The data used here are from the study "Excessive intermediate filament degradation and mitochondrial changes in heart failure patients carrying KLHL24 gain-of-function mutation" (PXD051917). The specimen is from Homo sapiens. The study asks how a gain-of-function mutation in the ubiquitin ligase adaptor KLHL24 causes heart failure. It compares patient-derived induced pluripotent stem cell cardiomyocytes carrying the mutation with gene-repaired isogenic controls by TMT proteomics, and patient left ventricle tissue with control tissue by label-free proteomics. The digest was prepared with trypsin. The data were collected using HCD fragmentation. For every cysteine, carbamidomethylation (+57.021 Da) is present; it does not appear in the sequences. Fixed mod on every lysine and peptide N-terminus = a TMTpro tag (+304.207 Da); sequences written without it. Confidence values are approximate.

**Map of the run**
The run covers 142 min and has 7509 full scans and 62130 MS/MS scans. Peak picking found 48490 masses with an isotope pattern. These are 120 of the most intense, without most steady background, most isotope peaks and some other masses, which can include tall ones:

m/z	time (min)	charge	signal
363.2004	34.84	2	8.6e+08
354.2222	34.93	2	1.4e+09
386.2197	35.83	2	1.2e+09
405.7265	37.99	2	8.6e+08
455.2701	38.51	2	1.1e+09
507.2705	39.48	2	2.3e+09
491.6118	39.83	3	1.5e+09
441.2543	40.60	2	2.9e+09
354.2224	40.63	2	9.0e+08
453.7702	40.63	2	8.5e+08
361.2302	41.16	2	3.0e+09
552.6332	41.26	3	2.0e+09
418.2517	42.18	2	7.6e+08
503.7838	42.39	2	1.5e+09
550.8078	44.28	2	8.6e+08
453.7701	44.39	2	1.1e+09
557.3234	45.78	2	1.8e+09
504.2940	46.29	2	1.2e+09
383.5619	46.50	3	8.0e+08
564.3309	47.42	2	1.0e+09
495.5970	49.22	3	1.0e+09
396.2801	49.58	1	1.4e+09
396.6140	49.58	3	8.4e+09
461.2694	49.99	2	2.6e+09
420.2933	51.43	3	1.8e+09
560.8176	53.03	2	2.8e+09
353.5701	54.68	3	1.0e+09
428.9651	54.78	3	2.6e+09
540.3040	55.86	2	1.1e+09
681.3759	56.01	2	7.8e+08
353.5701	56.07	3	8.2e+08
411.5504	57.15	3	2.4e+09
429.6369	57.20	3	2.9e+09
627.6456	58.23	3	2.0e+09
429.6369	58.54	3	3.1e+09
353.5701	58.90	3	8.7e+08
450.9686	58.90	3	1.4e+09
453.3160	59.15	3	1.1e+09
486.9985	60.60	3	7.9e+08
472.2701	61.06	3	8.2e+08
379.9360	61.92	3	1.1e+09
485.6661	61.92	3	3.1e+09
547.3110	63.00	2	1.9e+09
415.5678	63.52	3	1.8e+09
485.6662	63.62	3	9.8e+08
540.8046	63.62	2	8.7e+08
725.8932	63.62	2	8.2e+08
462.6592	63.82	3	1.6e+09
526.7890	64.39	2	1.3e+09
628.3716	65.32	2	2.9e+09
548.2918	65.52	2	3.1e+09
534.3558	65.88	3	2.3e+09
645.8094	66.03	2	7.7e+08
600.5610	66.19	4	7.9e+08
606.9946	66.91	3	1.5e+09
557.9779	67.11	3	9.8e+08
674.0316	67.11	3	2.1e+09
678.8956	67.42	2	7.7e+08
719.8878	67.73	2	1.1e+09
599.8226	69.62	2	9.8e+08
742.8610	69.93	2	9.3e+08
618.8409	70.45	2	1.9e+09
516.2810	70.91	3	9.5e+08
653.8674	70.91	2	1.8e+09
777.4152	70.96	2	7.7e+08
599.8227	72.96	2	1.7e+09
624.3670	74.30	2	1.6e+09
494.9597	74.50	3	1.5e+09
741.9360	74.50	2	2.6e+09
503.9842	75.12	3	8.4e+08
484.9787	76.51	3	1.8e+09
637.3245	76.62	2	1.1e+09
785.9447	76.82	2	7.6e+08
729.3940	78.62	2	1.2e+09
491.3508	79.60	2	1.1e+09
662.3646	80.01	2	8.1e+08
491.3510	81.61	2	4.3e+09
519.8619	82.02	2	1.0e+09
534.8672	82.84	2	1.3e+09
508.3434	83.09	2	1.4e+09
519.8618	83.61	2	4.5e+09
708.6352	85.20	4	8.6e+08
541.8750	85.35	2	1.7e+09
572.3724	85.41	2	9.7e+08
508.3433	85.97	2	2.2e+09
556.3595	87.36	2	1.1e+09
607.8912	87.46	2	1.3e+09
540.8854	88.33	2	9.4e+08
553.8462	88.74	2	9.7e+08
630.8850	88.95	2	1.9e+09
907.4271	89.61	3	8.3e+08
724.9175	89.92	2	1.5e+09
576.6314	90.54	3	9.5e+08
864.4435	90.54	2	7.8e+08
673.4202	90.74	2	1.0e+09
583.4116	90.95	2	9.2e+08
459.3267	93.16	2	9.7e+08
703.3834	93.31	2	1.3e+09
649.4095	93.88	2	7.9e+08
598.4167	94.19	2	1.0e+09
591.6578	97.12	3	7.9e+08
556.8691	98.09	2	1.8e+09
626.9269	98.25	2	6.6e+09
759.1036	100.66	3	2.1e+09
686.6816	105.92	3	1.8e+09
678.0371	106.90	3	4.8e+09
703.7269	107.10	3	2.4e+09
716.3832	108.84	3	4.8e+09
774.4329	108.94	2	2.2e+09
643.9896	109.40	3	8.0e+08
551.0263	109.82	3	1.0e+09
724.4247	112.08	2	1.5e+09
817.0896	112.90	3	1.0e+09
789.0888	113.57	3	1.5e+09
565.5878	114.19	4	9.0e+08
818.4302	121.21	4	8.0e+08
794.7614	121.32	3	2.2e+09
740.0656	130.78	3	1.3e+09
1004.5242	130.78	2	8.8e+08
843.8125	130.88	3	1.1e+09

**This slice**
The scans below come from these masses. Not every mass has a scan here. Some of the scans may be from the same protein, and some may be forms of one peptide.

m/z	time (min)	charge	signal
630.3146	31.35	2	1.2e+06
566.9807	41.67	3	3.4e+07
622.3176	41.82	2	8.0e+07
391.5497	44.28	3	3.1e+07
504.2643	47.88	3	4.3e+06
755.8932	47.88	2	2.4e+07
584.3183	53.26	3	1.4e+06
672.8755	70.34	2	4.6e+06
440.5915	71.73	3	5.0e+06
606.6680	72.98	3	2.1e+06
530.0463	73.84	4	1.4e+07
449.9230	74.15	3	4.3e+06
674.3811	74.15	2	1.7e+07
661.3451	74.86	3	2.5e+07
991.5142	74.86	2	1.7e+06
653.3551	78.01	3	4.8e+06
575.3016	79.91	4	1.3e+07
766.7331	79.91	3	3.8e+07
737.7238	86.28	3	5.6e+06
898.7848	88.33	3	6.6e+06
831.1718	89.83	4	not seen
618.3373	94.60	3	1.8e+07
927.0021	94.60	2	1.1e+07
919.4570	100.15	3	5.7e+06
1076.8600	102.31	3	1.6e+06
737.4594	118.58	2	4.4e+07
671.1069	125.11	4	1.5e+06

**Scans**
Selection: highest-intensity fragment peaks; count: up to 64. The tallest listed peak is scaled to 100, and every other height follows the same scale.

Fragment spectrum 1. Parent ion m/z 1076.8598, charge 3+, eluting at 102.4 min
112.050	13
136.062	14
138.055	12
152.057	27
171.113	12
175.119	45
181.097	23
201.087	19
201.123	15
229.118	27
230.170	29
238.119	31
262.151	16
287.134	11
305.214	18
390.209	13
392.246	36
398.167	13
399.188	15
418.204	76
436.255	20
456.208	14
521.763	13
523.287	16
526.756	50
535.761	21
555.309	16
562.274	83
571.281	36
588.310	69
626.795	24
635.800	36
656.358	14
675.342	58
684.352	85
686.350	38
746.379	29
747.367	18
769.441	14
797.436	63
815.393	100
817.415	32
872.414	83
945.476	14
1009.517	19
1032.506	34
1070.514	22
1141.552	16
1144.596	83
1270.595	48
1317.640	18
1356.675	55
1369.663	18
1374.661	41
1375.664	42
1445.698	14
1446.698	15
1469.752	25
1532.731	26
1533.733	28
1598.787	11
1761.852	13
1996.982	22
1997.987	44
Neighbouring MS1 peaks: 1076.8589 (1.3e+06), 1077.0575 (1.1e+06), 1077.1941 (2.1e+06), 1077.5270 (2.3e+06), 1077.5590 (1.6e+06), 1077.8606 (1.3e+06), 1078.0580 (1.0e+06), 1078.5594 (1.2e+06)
Annotation:
175.119 → y1
262.151 → y2
390.209 → y4
588.310 → y6
675.342 → y7
746.379 → y8
817.415 → y9
945.476 → y10
1032.506 → y11
1317.640 → y14
1374.661 → y15
1445.698 → y16
1532.731 → y17
436.255 → b1
523.287 → b2
686.350 → b3
815.393 → b4
872.414 → b5
1070.514 → b7
1141.552 → b8
1270.595 → b9
1369.663 → b10
571.281 → y6-NH3
201.087 → internal AE
201.123 → internal LS
229.118 → internal EV
287.134 → internal SQA
399.188 → internal PTAE
305.214 → whole tag
1375.664 → y15 M+1
1446.698 → y16 M+1
1533.733 → y17 M+1
Proposed peptide: MSYEGPTAEVVEVSAGGDLSQAASPTGASR
Confidence in the match: confident
Could also be: n/a

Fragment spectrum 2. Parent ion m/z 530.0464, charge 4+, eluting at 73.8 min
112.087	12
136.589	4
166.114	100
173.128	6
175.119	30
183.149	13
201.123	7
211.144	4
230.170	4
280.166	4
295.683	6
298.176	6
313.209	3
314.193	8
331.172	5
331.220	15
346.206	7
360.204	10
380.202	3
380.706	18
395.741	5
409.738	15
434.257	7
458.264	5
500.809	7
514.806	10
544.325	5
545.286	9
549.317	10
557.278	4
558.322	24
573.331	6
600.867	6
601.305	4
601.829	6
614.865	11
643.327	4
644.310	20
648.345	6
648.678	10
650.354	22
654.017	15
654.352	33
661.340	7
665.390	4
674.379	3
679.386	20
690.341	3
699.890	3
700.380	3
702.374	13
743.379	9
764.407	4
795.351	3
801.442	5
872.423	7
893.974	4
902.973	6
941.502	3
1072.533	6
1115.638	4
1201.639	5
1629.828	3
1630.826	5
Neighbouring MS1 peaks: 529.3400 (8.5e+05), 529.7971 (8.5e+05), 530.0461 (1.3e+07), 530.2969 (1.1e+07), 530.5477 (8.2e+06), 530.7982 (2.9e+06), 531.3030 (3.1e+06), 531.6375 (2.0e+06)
Annotation:
175.119 → y1
331.220 → y2
166.114 → y2++
661.340 → y5
331.172 → y5++
380.706 → y6++
545.286 → y9++
601.829 → y10++
650.354 → y11++
699.890 → y12++
764.407 → y13++
434.257 → b1
295.683 → b2++
360.204 → b3++
409.738 → b4++
458.264 → b5++
514.806 → b6++
1115.638 → b7
558.322 → b7++
614.865 → b8++
679.386 → b9++
893.974 → b13++
313.209 → y2-H2O
314.193 → y2-NH3
557.278 → y4-NH3
643.327 → y5-H2O
644.310 → y5-NH3
743.379 → y6-NH3
872.423 → y7-NH3
1072.533 → y9-NH3
573.331 → b2-NH3
702.374 → b3-NH3
801.442 → b4-NH3
549.317 → b7-H2O++
173.128 → internal IS-CO
183.149 → internal PI-CO
201.123 → internal IS
211.144 → internal PI
280.166 → internal PIS-H2O
298.176 → internal PIS
112.087 → imm. R-NH3
Proposed peptide: EREVPISLEVSQDRR
Confidence in the match: confident
Could also be: n/a

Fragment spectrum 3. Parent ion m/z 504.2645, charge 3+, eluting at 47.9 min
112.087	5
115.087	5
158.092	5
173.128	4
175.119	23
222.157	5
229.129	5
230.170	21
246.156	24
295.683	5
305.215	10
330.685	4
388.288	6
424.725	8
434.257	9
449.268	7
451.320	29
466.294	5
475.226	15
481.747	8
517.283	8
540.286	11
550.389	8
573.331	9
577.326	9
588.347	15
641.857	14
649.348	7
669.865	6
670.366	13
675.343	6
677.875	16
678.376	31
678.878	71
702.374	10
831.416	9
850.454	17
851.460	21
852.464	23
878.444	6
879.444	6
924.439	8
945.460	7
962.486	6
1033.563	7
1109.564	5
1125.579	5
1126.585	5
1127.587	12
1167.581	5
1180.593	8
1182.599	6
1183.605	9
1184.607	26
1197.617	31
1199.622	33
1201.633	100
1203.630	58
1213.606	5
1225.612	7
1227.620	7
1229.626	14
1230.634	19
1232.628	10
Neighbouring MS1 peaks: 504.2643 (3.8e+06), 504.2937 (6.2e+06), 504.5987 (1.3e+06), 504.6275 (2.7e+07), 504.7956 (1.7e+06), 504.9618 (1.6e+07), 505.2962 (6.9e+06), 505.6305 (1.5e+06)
Annotation:
175.119 → y1
246.156 → y2
475.226 → y5
675.343 → y7
449.268 → b2
577.326 → b3
678.376 → b4
158.092 → y1-NH3
229.129 → y2-NH3
112.087 → imm. R-NH3
305.215 → whole tag
Proposed peptide: GSQTGTSIGGDAR
Confidence in the match: probable
Could also be: n/a

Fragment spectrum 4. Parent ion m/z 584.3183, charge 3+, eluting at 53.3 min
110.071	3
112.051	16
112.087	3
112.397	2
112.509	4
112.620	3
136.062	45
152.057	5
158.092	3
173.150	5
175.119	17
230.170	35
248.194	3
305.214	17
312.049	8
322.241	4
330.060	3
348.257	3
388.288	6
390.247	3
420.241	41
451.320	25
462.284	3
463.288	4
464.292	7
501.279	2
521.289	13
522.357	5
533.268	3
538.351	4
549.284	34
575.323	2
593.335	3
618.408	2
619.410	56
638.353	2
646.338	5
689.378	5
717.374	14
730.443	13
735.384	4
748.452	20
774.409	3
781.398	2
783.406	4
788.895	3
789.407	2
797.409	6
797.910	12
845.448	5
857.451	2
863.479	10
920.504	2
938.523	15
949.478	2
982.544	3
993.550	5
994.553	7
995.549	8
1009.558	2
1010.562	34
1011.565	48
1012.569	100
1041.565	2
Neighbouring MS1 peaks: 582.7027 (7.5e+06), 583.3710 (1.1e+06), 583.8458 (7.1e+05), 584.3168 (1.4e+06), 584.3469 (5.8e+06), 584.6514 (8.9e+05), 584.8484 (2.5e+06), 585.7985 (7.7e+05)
Annotation:
175.119 → y1
533.268 → y5
774.409 → y8
845.448 → y9
638.353 → b10++
158.092 → y1-NH3
112.087 → imm. R-NH3
305.214 → whole tag
Proposed peptide: SRTQEAGALGVSDR
Confidence in the match: probable
Could also be: n/a

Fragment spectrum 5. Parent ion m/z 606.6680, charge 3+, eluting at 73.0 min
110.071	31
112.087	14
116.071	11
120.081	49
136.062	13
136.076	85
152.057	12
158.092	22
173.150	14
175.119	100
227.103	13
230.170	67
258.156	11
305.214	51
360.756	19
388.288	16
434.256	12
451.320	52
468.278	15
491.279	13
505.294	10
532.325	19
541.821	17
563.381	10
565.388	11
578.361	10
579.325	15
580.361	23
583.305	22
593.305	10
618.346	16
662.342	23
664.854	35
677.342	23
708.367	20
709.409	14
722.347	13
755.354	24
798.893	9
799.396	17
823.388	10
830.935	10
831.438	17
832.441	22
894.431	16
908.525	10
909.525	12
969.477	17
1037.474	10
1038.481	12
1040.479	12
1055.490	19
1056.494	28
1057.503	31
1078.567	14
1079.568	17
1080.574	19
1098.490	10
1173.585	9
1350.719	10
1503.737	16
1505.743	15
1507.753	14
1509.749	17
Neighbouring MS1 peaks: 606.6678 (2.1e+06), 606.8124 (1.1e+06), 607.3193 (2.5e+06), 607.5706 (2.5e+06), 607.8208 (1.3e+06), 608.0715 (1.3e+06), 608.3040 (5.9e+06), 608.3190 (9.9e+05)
Annotation:
175.119 → y1
360.756 → y3++
532.325 → y6++
618.346 → y8++
1350.719 → y9
468.278 → b1
583.305 → b2
755.354 → b4
1098.490 → b7
158.092 → y1-NH3
112.087 → imm. R-NH3
136.076 → imm. Y
305.214 → whole tag
Proposed peptide: YN(deam)GDVEDIKR
Confidence in the match: confident
Could also be: n/a

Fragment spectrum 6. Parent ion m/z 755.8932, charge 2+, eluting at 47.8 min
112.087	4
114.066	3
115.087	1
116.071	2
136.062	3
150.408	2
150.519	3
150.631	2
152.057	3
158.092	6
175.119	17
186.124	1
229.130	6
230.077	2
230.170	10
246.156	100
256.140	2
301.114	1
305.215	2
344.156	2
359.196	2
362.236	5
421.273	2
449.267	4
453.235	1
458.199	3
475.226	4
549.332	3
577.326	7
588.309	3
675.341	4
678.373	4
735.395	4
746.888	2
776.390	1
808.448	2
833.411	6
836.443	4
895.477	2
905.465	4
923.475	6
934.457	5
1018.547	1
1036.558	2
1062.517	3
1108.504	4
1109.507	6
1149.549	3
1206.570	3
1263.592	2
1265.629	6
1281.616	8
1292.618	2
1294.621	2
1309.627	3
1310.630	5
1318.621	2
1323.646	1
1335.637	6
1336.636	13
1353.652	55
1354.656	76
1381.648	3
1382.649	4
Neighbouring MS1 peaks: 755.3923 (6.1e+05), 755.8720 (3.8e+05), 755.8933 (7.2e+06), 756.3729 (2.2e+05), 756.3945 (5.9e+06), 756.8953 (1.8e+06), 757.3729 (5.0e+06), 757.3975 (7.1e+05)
The same neutral mass as scan 3, in a different charge state and at about the same time. The peaks in common include scan 3's b2, b3, b4, y1, y2, y5 and y7.
Annotation:
175.119 → y1
246.156 → y2
475.226 → y5
588.309 → y6
675.341 → y7
776.390 → y8
833.411 → y9
934.457 → y10
1062.517 → y11
1149.549 → y12
362.236 → b1
449.267 → b2
577.326 → b3
678.373 → b4
735.395 → b5
836.443 → b6
923.475 → b7
1036.558 → b8
1265.629 → b11
158.092 → y1-NH3
229.130 → y2-NH3
344.156 → y3-NH3
458.199 → y5-NH3
905.465 → b7-H2O
1018.547 → b8-H2O
421.273 → a2
549.332 → a3
808.448 → a6
895.477 → a7
746.888 → p-H2O++
230.077 → internal GGD
301.114 → internal GGDA
112.087 → imm. R-NH3
305.215 → whole tag
Proposed peptide: GSQTGTSIGGDAR
Confidence in the match: confident
Could also be: n/a

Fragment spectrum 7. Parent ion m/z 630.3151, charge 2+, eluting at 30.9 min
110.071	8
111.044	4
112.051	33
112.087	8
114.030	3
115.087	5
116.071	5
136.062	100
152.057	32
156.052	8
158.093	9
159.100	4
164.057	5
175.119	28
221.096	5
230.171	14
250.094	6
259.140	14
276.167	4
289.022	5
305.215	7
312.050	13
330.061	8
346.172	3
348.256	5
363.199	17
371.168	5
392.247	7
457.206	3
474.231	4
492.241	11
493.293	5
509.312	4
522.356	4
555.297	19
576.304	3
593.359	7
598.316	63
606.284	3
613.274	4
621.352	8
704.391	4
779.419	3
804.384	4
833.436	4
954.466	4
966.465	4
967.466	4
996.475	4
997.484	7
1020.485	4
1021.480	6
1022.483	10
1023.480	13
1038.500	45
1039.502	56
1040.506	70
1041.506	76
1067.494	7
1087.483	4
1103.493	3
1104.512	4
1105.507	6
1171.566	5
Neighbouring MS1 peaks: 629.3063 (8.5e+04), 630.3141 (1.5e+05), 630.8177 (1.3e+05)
Annotation:
175.119 → y1
276.167 → y2
363.199 → y3
492.241 → y4
392.247 → b1
493.293 → b2
621.352 → b3
158.093 → y1-NH3
259.140 → y2-NH3
346.172 → y3-NH3
474.231 → y4-H2O
804.384 → y7-CH4SO
704.391 → b4-CH4SO
833.436 → b5-CH4SO
1067.494 → b7-H2O
593.359 → a3
598.316 → p-CH4SO++
112.087 → imm. R-NH3
305.215 → whole tag
Proposed peptide: STQM(ox)ESTR
Confidence in the match: confident
Could also be: n/a

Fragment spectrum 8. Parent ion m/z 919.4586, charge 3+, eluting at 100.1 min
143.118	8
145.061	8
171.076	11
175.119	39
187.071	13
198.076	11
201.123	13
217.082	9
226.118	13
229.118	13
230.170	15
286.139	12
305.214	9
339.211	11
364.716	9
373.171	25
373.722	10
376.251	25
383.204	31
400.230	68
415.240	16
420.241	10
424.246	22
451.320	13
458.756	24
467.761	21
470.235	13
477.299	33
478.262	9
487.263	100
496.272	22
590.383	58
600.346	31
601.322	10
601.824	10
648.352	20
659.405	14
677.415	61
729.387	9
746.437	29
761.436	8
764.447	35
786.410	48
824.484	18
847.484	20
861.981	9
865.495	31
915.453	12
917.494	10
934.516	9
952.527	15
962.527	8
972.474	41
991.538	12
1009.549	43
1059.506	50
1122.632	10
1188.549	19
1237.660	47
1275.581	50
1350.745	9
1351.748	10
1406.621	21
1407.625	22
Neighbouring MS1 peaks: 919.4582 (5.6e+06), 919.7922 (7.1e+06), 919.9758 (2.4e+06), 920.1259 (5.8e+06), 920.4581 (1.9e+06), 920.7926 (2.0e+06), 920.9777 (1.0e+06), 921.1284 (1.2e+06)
Annotation:
175.119 → y1
400.230 → y3
487.263 → y4
600.346 → y5
729.387 → y6
786.410 → y7
915.453 → y8
972.474 → y9
1059.506 → y10
1188.549 → y11
1275.581 → y12
1406.621 → y13
376.251 → b1
477.299 → b2
590.383 → b3
677.415 → b4
764.447 → b5
865.495 → b6
952.527 → b7
1009.549 → b8
1122.632 → b9
1237.660 → b10
1350.745 → b11
383.204 → y3-NH3
470.235 → y4-NH3
659.405 → b4-H2O
746.437 → b5-H2O
847.484 → b6-H2O
934.516 → b7-H2O
991.538 → b8-H2O
145.061 → internal SG
187.071 → internal GE
201.123 → internal LS
217.082 → internal SE
226.118 → internal PQ
229.118 → internal LD
286.139 → internal GLD
373.171 → internal SGLD
305.214 → whole tag
1351.748 → b11 M+1
1407.625 → y13 M+1
Proposed peptide: ATLSSTSGLDLMSESGEGEISPQR
Confidence in the match: confident
Could also be: n/a

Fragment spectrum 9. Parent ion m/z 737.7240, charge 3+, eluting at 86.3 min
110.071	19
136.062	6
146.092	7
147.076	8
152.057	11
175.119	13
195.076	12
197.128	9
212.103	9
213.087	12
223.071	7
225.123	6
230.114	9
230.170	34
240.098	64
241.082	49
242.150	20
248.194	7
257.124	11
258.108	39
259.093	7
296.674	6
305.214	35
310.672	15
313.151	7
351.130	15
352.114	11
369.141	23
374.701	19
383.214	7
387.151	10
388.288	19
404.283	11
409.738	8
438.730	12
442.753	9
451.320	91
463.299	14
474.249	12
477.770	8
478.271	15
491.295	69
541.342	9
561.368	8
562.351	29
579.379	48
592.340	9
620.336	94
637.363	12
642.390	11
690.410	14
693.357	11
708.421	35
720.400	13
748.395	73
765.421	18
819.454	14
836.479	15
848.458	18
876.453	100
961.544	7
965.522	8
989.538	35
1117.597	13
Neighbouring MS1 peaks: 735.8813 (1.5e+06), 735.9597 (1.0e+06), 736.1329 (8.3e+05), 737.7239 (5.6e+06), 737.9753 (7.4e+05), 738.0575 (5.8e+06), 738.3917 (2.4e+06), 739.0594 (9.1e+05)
Annotation:
451.320 → y1
579.379 → y2
708.421 → y3
836.479 → y4
965.522 → y5
491.295 → b1
620.336 → b2
748.395 → b3
876.453 → b4
989.538 → b5
1117.597 → b6
561.368 → y2-H2O
562.351 → y2-NH3
690.410 → y3-H2O
819.454 → y4-NH3
409.738 → y4-H2O++
463.299 → a1
592.340 → a2
720.400 → a3
848.458 → a4
961.544 → a5
230.114 → internal EQ-CO
240.098 → internal EQ-H2O
241.082 → internal EE-H2O
242.150 → internal QL
257.124 → internal QQ
258.108 → internal EQ
259.093 → internal EE
369.141 → internal QEE-H2O
387.151 → internal QEE
305.214 → whole tag
Proposed peptide: WEQQLQEEQEQK
Confidence in the match: confident
Could also be: n/a

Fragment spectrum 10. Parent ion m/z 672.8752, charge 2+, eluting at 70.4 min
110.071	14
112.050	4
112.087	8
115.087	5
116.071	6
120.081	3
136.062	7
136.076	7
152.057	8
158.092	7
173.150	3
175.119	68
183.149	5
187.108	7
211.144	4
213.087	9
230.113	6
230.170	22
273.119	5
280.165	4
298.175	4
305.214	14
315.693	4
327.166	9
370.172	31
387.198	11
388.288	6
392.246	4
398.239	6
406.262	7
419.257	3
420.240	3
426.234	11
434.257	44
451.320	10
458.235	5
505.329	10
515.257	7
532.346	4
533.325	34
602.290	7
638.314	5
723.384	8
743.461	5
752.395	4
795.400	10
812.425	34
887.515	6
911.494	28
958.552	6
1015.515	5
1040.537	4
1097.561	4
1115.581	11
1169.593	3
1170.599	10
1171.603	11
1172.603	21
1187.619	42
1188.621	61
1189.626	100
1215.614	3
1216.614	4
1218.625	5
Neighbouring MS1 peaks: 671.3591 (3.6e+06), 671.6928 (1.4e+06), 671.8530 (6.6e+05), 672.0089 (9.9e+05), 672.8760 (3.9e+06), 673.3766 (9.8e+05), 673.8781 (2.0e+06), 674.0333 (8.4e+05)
Annotation:
175.119 → y1
387.198 → y3
458.235 → y4
515.257 → y5
602.290 → y6
812.425 → y8
911.494 → y9
434.257 → b1
533.325 → b2
743.461 → b4
887.515 → b6
958.552 → b7
158.092 → y1-NH3
273.119 → y2-NH3
370.172 → y3-NH3
795.400 → y8-NH3
406.262 → a1
505.329 → a2
280.165 → internal PLS-H2O
298.175 → internal PLS
426.234 → internal PLSGA
112.087 → imm. R-NH3
305.214 → whole tag
Proposed peptide: EVPLSGAPDR
Confidence in the match: confident
Could also be: n/a

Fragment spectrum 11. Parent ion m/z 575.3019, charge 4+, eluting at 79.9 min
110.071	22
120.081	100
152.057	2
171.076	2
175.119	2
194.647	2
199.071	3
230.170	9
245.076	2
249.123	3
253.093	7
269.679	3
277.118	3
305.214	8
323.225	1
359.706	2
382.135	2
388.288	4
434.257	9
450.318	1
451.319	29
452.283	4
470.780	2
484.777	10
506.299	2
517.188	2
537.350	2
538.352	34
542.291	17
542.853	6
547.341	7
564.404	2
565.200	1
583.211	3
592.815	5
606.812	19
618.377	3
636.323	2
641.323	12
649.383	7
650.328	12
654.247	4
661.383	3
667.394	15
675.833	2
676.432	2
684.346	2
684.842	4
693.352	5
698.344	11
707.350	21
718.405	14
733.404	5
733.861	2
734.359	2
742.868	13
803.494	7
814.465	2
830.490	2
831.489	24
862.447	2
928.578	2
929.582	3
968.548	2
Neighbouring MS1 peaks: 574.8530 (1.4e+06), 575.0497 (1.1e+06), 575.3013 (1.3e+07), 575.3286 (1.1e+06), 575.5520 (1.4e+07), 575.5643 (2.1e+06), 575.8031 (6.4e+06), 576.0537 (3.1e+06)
Annotation:
451.319 → y1
538.352 → y2
269.679 → y2++
667.394 → y3
814.465 → y4
734.359 → y10++
434.257 → b1
547.341 → b2
661.383 → b3
718.405 → b4
831.489 → b5
968.548 → b6
484.777 → b6++
542.291 → b7++
606.812 → b8++
650.328 → b9++
707.350 → b10++
742.868 → b11++
649.383 → y3-H2O
641.323 → b9-H2O++
698.344 → b10-H2O++
733.861 → b11-H2O++
803.494 → a5
245.076 → internal DE
249.123 → internal FE-CO
253.093 → internal HD
277.118 → internal FE
382.135 → internal HDE
110.071 → imm. H
120.081 → imm. F
305.214 → whole tag
Proposed peptide: EINGIHDESNAFESK
Confidence in the match: confident
Could also be: n/a

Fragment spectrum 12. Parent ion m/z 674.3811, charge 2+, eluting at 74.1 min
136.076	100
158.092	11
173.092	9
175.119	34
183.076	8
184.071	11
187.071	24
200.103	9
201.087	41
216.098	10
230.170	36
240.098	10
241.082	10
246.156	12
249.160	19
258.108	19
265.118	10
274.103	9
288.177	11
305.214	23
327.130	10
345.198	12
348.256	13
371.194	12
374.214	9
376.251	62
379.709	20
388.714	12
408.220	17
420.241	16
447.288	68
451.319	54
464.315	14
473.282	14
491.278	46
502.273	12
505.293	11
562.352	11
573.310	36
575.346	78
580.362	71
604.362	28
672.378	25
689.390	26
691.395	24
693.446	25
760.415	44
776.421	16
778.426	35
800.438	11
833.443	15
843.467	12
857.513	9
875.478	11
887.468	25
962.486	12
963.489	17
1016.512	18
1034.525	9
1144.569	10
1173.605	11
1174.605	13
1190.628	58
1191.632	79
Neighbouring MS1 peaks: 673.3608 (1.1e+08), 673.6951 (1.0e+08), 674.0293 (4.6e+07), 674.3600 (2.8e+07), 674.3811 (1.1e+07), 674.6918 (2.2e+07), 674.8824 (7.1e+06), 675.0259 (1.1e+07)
Annotation:
175.119 → y1
246.156 → y2
473.282 → y4
843.467 → y7
376.251 → b1
505.293 → b2
875.478 → b5
158.092 → y1-NH3
348.256 → a1
305.214 → whole tag
Proposed peptide: AELQELNAR
Confidence in the match: probable
Could also be: n/a
Probably co-isolated: AAQNSGEAEYIEK, charge 3, m/z 673.36; its peaks: b2 447.288, y1 451.319, b3 575.346, y2 580.362, b4 689.390, y3 693.446, b5 776.421, b6 833.443, b7 962.486

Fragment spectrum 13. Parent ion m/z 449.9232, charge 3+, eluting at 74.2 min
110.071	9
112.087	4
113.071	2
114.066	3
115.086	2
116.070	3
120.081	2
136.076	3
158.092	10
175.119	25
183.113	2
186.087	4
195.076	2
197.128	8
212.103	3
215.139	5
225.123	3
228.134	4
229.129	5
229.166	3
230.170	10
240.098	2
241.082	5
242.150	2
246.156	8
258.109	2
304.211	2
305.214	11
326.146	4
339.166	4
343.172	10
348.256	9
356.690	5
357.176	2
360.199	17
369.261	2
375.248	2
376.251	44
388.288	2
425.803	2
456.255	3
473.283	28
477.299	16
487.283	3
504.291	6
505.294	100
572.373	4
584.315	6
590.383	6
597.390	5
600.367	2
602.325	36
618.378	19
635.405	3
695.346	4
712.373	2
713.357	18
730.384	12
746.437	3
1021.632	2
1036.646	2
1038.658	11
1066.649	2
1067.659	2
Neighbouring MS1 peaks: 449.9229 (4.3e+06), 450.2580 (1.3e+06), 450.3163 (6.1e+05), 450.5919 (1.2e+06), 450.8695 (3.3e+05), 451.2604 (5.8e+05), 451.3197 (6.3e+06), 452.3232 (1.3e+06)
Same neutral mass as scan 12, at another charge and at about the same time. Shared peaks include that scan's b1, b2, y1, y2 and y4.
Annotation:
175.119 → y1
246.156 → y2
360.199 → y3
473.283 → y4
602.325 → y5
730.384 → y6
376.251 → b1
505.294 → b2
618.378 → b3
746.437 → b4
158.092 → y1-NH3
229.129 → y2-NH3
343.172 → y3-NH3
456.255 → y4-NH3
584.315 → y5-H2O
712.373 → y6-H2O
713.357 → y6-NH3
356.690 → y6-H2O++
487.283 → b2-H2O
600.367 → b3-H2O
348.256 → a1
477.299 → a2
590.383 → a3
186.087 → internal NA
228.134 → internal LN
240.098 → internal QE-H2O
242.150 → internal LQ
258.109 → internal QE
339.166 → internal ELN-H2O
357.176 → internal ELN
112.087 → imm. R-NH3
305.214 → whole tag
Proposed peptide: AELQELNAR
Confidence in the match: confident
Could also be: n/a

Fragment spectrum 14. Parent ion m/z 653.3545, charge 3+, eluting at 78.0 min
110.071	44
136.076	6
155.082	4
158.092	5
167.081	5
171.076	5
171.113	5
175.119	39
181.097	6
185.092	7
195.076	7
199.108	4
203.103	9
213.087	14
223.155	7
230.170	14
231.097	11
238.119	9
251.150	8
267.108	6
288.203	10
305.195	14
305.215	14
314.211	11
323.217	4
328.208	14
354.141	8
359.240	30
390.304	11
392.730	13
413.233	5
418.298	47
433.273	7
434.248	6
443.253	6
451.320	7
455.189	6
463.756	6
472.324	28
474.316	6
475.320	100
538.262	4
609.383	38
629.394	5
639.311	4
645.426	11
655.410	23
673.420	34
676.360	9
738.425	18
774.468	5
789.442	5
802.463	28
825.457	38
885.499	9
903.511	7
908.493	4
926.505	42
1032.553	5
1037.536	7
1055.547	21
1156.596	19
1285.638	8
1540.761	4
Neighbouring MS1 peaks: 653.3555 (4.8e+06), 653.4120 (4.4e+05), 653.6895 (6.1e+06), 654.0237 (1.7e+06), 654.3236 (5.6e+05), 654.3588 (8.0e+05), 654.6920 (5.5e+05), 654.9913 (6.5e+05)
Annotation:
175.119 → y1
288.203 → y2
359.240 → y3
472.324 → y4
609.383 → y5
305.195 → y5++
738.425 → y6
825.457 → y7
413.233 → y7++
926.505 → y8
463.756 → y8++
1055.547 → y9
1156.596 → y10
1285.638 → y11
1540.761 → y14
418.298 → b1
475.320 → b2
673.420 → b4
802.463 → b5
903.511 → b6
1032.553 → b7
158.092 → y1-NH3
908.493 → y8-H2O
1037.536 → y9-H2O
655.410 → b4-H2O
885.499 → b6-H2O
390.304 → a1
645.426 → a4
774.468 → a5
155.082 → internal GP
171.113 → internal PT-CO
181.097 → internal PT-H2O
199.108 → internal PT
203.103 → internal TE-CO
213.087 → internal TE-H2O
223.155 → internal HI-CO
231.097 → internal TE
251.150 → internal HI
267.108 → internal EH
354.141 → internal SEH
455.189 → internal TSEH
110.071 → imm. H
305.215 → whole tag
Proposed peptide: LGPTETETSEHIAIR
Confidence in the match: confident
Could also be: n/a

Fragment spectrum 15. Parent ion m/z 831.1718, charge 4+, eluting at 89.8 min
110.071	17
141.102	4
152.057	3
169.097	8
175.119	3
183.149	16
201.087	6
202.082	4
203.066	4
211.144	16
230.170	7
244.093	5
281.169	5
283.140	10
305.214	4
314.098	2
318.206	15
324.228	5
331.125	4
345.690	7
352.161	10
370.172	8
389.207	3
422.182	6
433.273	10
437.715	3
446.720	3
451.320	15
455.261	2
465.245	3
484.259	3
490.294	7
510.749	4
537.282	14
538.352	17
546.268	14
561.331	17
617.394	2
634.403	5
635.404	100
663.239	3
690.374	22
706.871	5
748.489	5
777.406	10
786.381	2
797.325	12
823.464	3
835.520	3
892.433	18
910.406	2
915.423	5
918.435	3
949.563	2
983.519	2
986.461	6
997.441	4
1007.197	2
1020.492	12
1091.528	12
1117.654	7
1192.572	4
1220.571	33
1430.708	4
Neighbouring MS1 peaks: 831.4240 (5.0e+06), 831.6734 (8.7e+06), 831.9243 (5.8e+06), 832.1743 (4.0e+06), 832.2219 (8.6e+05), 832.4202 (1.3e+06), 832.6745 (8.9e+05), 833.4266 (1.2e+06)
Annotation:
451.320 → y1
777.406 → b6
892.433 → b7
1020.492 → b8
1091.528 → b9
110.071 → imm. H
305.214 → whole tag
Proposed peptide: ASAGEGDQAHREQ(deam)GKEQAM(ox)FDK selected as M+2
Confidence in the match: unlikely
Could also be: ASAGEGDQAHREQGKEQ(deam)AM(ox)FDK selected as M+2 [unlikely]; ASAGEGDQAHREQGKEQAM(ox)FDK selected as M+3 [unlikely]

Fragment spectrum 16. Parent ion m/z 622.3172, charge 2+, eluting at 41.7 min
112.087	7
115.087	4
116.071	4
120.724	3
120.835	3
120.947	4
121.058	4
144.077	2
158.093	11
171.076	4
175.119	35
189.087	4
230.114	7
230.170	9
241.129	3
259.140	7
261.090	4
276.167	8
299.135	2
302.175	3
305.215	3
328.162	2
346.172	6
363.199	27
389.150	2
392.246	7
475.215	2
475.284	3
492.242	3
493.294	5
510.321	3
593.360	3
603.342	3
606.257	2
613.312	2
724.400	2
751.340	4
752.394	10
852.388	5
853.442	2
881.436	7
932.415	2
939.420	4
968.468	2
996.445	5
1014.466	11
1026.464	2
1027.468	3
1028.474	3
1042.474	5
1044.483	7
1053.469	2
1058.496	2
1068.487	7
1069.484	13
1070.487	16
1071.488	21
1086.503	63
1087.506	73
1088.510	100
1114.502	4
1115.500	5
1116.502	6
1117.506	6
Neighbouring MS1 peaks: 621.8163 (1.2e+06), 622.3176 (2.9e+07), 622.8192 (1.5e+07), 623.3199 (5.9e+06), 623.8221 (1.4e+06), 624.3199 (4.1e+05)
Against scan 7, the neutral mass is about 16.00 Da lighter. The peaks in common include that scan's b1, b2, y1, y2, y3 and y4.
Annotation:
175.119 → y1
276.167 → y2
363.199 → y3
492.242 → y4
751.340 → y6
852.388 → y7
392.246 → b1
493.294 → b2
752.394 → b4
881.436 → b5
968.468 → b6
158.093 → y1-NH3
259.140 → y2-NH3
346.172 → y3-NH3
475.215 → y4-NH3
606.257 → y5-NH3
475.284 → b2-H2O
603.342 → b3-H2O
593.360 → a3
724.400 → a4
853.442 → a5
613.312 → p-H2O++
389.150 → internal QME
112.087 → imm. R-NH3
305.215 → whole tag
Proposed peptide: STQMESTR
Confidence in the match: confident
Could also be: n/a

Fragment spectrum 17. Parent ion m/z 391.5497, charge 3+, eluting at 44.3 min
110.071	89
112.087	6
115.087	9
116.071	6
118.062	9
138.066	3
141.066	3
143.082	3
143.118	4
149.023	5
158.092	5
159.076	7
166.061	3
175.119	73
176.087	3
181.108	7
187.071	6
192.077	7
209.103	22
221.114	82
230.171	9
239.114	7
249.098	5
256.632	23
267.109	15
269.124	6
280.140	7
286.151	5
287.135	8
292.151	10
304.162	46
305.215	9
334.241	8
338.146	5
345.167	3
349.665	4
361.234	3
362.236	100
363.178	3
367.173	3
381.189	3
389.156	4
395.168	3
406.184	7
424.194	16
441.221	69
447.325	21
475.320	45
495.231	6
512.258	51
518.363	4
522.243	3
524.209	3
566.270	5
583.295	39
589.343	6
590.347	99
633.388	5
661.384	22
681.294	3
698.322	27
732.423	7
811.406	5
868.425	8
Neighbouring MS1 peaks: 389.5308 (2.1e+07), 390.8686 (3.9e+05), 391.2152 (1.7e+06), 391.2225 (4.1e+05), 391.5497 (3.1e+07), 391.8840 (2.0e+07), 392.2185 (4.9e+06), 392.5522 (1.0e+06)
Annotation:
175.119 → y1
304.162 → y2
441.221 → y3
221.114 → y3++
512.258 → y4
256.632 → y4++
583.295 → y5
292.151 → y5++
698.322 → y6
349.665 → y6++
811.406 → y7
362.236 → b1
475.320 → b2
590.347 → b3
661.384 → b4
732.423 → b5
158.092 → y1-NH3
286.151 → y2-H2O
287.135 → y2-NH3
424.194 → y3-NH3
495.231 → y4-NH3
566.270 → y5-NH3
681.294 → y6-NH3
334.241 → a1
447.325 → a2
633.388 → a4
115.087 → internal AA-CO
143.082 → internal AA
159.076 → internal DA-CO
181.108 → internal AH-CO
187.071 → internal DA
209.103 → internal AH
239.114 → internal HE-CO
249.098 → internal HE-H2O
267.109 → internal HE
280.140 → internal AAH
338.146 → internal AHE
395.168 → internal DAAH
110.071 → imm. H
112.087 → imm. R-NH3
305.215 → whole tag
Proposed peptide: GLDAAHER
Confidence in the match: confident
Could also be: n/a

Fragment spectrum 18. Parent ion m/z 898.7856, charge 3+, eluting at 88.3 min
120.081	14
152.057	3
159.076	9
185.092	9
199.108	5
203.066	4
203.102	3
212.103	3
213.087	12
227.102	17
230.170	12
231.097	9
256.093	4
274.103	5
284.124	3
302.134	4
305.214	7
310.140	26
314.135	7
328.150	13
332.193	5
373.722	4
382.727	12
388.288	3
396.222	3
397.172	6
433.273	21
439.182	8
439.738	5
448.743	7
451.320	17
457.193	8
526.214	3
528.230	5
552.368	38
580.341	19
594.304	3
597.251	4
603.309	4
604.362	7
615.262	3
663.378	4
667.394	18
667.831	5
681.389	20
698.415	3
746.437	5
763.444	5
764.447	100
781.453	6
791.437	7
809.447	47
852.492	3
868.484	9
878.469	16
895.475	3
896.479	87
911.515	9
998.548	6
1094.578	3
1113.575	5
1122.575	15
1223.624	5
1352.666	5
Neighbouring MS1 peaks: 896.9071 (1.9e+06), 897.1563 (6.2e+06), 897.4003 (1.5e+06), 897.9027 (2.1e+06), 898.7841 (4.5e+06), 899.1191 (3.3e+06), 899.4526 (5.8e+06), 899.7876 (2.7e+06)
Annotation:
451.320 → y1
552.368 → y2
667.394 → y3
764.447 → y4
382.727 → y4++
911.515 → y5
998.548 → y6
1113.575 → y7
433.273 → b1
580.341 → b2
681.389 → b3
809.447 → b4
896.479 → b5
1122.575 → b7
1223.624 → b8
1352.666 → b9
746.437 → y4-H2O
373.722 → y4-H2O++
663.378 → b3-H2O
791.437 → b4-H2O
878.469 → b5-H2O
781.453 → a4
868.484 → a5
1094.578 → a7
159.076 → internal AS
185.092 → internal SP
199.108 → internal PE-CO
203.066 → internal DS
203.102 → internal ET-CO
213.087 → internal PD
227.102 → internal PE
231.097 → internal ET
256.093 → internal SAD-H2O
274.103 → internal SAD
284.124 → internal TEA-H2O
302.134 → internal TEA
310.140 → internal PET-H2O
314.135 → internal SPE
328.150 → internal PET
457.193 → internal PETE
528.230 → internal PETEA
615.262 → internal PETEAS
120.081 → imm. F
305.214 → whole tag
Proposed peptide: QFTQSPETEASADSFPDTK
Confidence in the match: confident
Could also be: n/a

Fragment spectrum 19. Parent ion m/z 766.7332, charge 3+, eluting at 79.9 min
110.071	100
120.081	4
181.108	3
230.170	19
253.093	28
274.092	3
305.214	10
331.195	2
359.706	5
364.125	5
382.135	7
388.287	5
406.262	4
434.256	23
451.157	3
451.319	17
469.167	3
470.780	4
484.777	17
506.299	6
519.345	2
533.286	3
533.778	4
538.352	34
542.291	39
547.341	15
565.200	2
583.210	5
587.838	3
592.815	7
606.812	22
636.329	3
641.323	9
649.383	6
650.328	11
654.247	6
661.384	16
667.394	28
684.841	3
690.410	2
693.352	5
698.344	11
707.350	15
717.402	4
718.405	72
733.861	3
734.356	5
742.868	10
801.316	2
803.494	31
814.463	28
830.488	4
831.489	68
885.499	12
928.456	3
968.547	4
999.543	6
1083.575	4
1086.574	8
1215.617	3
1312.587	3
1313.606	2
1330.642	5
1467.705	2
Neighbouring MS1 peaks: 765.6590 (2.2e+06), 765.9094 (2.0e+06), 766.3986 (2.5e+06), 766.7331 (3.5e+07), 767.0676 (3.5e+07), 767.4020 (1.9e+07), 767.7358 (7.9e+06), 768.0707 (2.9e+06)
Same neutral mass as scan 11, at another charge and at about the same time. Shared peaks include scan 11's b9++, b10++, b11++, y1, y2, y3, y4 and y10++.
Annotation:
451.319 → y1
538.352 → y2
667.394 → y3
814.463 → y4
885.499 → y5
999.543 → y6
1086.574 → y7
1215.617 → y8
1330.642 → y9
1467.705 → y10
734.356 → y10++
434.256 → b1
547.341 → b2
661.384 → b3
718.405 → b4
831.489 → b5
968.547 → b6
484.777 → b6++
1083.575 → b7
542.291 → b7++
606.812 → b8++
650.328 → b9++
707.350 → b10++
742.868 → b11++
649.383 → y3-H2O
1313.606 → y9-NH3
533.286 → b7-H2O++
533.778 → b7-NH3++
641.323 → b9-H2O++
698.344 → b10-H2O++
733.861 → b11-H2O++
406.262 → a1
519.345 → a2
690.410 → a4
803.494 → a5
253.093 → internal HD
364.125 → internal HDE-H2O
382.135 → internal HDE
469.167 → internal HDES
110.071 → imm. H
120.081 → imm. F
305.214 → whole tag
Proposed peptide: EINGIHDESNAFESK
Confidence in the match: confident
Could also be: n/a

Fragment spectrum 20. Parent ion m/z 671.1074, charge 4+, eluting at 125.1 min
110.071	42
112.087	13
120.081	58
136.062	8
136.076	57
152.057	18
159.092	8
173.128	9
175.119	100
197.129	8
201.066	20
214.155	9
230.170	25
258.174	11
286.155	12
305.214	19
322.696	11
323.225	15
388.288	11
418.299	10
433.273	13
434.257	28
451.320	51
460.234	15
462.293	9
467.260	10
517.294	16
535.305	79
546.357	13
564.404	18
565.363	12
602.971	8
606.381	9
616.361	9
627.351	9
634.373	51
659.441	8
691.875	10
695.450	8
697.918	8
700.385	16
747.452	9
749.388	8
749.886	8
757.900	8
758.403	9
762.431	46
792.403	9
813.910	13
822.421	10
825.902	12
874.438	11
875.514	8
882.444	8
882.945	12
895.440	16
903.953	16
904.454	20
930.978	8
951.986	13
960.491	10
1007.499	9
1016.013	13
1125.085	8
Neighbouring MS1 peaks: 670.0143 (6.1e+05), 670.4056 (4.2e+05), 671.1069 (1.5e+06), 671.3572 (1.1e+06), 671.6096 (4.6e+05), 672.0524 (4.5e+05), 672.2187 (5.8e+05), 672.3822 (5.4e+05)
Annotation:
175.119 → y1
258.174 → y4++
322.696 → y5++
700.385 → y11++
467.260 → y11+++
757.900 → y12++
822.421 → y13++
903.953 → y14++
602.971 → y14+++
960.491 → y15++
434.257 → b1
535.305 → b2
634.373 → b3
762.431 → b4
875.514 → b5
627.351 → y5-NH3
691.875 → y11-NH3++
749.388 → y12-NH3++
813.910 → y13-NH3++
895.440 → y14-NH3++
951.986 → y15-NH3++
1016.013 → y16-NH3++
517.294 → b2-H2O
616.361 → b3-H2O
606.381 → a3
112.087 → imm. R-NH3
136.076 → imm. Y
305.214 → whole tag
749.886 → y12-NH3++ M+1
758.403 → y12++ M+1
904.454 → y14++ M+1
Proposed peptide: ETVQLYEDEVRELEEALRR
Confidence in the match: confident
Could also be: n/a

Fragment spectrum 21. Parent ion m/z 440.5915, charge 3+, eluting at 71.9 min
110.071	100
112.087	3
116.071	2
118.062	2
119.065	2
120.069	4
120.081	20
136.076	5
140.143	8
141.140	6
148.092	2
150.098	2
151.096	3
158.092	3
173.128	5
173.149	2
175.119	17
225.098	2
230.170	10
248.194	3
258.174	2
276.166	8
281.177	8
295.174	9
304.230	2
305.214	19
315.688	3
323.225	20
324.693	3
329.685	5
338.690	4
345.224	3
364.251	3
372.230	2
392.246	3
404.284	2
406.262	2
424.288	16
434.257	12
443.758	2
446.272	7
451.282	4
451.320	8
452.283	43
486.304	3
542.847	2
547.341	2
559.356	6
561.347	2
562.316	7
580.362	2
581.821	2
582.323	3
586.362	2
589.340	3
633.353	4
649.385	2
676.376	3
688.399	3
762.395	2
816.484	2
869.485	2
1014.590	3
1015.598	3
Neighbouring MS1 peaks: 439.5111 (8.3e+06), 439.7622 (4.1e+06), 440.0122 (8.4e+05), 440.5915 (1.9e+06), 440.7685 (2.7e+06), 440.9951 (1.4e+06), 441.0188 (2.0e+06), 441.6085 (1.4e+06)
Against scan 20, this peptide measures about 1361.65 Da lighter. Recurring here: that scan's b1, y1 and y4++.
Annotation:
175.119 → y1
258.174 → y4++
443.758 → y7++
434.257 → b1
547.341 → b2
158.092 → y1-NH3
869.485 → y7-NH3
406.262 → a1
112.087 → imm. R-NH3
305.214 → whole tag
Proposed peptide: ELEEALRR
Confidence in the match: likely
Could also be: ELEEAIRR [unlikely]; EIEEALRR [unlikely]; ELEELRAR [unlikely]

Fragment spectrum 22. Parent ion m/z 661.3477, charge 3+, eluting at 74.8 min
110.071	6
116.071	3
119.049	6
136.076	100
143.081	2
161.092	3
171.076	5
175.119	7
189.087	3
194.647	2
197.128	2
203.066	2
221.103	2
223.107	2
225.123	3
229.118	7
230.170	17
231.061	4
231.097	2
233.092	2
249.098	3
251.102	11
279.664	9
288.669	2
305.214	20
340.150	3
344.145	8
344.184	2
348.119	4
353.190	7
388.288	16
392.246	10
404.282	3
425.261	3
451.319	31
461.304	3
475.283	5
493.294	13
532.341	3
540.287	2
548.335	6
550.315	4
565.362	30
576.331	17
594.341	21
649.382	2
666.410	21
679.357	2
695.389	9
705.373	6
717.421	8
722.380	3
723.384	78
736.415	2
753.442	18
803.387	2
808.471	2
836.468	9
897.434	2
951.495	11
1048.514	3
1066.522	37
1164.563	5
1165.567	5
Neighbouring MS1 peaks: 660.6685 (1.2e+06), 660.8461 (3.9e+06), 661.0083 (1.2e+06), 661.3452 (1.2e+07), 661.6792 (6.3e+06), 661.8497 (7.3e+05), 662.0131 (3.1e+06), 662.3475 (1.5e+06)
Annotation:
451.319 → y1
565.362 → y2
666.410 → y3
753.442 → y4
392.246 → b1
493.294 → b2
594.341 → b3
723.384 → b4
836.468 → b5
951.495 → b6
1066.522 → b7
548.335 → y2-NH3
649.382 → y3-NH3
736.415 → y4-NH3
475.283 → b2-H2O
576.331 → b3-H2O
705.373 → b4-H2O
1048.514 → b7-H2O
695.389 → a4
808.471 → a5
161.092 → internal ST-CO
171.076 → internal ST-H2O
189.087 → internal ST
203.066 → internal DD-CO
223.107 → internal YS-CO
229.118 → internal LD
231.061 → internal DD
231.097 → internal TE
233.092 → internal YS-H2O
251.102 → internal YS
344.145 → internal LDD
344.184 → internal TEL
136.076 → imm. Y
305.214 → whole tag
Proposed peptide: STTELDDYSTNK
Confidence in the match: confident
Could also be: n/a

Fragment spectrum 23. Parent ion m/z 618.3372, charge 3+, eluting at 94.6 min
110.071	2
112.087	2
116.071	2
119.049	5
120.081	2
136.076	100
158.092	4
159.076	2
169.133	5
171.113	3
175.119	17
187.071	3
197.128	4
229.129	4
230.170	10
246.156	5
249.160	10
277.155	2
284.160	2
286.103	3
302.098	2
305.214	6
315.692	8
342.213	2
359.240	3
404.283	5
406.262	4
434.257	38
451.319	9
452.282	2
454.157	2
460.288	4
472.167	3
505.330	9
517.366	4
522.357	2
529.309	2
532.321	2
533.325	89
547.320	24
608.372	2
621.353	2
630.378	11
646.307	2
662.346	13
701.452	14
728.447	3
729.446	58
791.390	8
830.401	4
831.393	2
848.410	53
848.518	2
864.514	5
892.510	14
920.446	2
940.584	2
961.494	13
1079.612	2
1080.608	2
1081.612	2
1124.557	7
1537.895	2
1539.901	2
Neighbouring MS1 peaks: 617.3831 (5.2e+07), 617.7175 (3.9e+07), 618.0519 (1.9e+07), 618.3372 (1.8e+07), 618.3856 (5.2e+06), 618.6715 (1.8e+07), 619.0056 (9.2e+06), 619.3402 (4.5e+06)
Annotation:
175.119 → y1
246.156 → y2
359.240 → y3
460.288 → y4
547.320 → y5
662.346 → y6
791.390 → y7
848.410 → y8
961.494 → y9
1124.557 → y10
434.257 → b1
533.325 → b2
630.378 → b3
729.446 → b4
892.510 → b5
158.092 → y1-NH3
229.129 → y2-NH3
342.213 → y3-NH3
529.309 → y5-H2O
830.401 → y8-H2O
406.262 → a1
505.330 → a2
701.452 → a4
864.514 → a5
159.076 → internal GE-CO
169.133 → internal VP-CO
171.113 → internal IG
187.071 → internal GE
197.128 → internal VP
249.160 → internal YI-CO
277.155 → internal YI
302.098 → internal GED
112.087 → imm. R-NH3
136.076 → imm. Y
305.214 → whole tag
Proposed peptide: EVPVYIGEDSTIAR
Confidence in the match: confident
Could also be: n/a

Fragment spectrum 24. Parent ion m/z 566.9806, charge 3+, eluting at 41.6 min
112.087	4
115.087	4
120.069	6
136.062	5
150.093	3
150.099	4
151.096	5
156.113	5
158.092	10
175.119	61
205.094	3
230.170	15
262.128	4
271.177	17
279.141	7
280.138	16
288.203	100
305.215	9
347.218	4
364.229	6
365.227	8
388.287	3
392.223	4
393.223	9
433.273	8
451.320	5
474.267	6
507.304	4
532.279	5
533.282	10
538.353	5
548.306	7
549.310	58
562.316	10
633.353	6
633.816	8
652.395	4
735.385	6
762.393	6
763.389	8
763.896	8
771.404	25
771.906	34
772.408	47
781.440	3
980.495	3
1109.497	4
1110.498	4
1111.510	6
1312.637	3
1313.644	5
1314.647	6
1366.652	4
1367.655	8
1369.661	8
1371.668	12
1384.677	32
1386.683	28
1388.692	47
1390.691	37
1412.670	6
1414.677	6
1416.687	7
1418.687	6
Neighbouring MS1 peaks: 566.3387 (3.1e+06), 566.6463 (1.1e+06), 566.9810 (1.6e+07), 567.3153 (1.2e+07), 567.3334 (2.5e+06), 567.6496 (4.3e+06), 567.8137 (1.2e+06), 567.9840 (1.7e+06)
Annotation:
451.320 → y1
538.353 → y2
652.395 → y3
781.440 → y4
433.273 → b1
562.316 → b2
633.353 → b3
762.393 → b4
112.087 → imm. R-NH3
305.215 → whole tag
Proposed peptide: QEAERENSK
Confidence in the match: probable
Could also be: n/a

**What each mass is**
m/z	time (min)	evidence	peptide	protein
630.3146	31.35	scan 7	STQM(ox)ESTR	LMO7
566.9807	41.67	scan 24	QEAERENSK	LMO7
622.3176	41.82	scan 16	STQMESTR	LMO7
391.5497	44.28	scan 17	GLDAAHER	SYNM
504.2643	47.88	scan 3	GSQTGTSIGGDAR	SYNM
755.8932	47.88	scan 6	GSQTGTSIGGDAR	SYNM
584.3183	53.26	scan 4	SRTQEAGALGVSDR	SYNM
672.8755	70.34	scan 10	EVPLSGAPDR	LMO7
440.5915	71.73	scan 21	ELEEALRR (I or L uncertain)	SYNM (or a close relative)
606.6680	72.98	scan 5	YN(deam)GDVEDIKR	LMO7
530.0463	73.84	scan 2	EREVPISLEVSQDRR	SYNM
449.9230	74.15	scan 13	AELQELNAR	SYNM
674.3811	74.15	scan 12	AELQELNAR	SYNM
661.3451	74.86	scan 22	STTELDDYSTNK	LMO7
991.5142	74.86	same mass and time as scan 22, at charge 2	STTELDDYSTNK	LMO7
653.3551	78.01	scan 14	LGPTETETSEHIAIR	SYNM
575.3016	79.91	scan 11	EINGIHDESNAFESK	LMO7
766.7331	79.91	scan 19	EINGIHDESNAFESK	LMO7
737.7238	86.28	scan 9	WEQQLQEEQEQK	LMO7
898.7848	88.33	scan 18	QFTQSPETEASADSFPDTK	SYNM
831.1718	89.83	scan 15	ASAGEGDQAHREQ(deam)GKEQAM(ox)FDK selected as M+2 (only a guess)	SYNM, if the peptide is right
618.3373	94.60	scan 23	EVPVYIGEDSTIAR	SYNM
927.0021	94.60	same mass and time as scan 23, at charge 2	EVPVYIGEDSTIAR	SYNM
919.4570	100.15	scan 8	ATLSSTSGLDLMSESGEGEISPQR	LMO7
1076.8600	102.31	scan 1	MSYEGPTAEVVEVSAGGDLSQAASPTGASR	SYNM
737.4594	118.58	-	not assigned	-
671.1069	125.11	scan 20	ETVQLYEDEVRELEEALRR	SYNM

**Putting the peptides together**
- Scans 1, 2, 3, 4, 6, 12, 13, 14, 17, 18, 20, 21 and 23: 11 peptides of Synemin (SYNM, O15061). These scans cover residues 13-21, 143-150, 197-215, 383-395, 456-469, 574-588, 649-667, 1140-1169, 1406-1420 and 1474-1487 of its 1565 residues. 1 of the peptides could also come from a close relative. Scan 15 may belong here too.
- Scans 5, 7, 8, 9, 10, 11, 16, 19, 22 and 24: 8 peptides of LIM domain only protein 7 (LMO7, Q8WWI1). These scans cover residues 580-589, 884-891, 939-948, 1006-1029, 1169-1183, 1265-1273, 1350-1361 and 1423-1434 of its 1683 residues.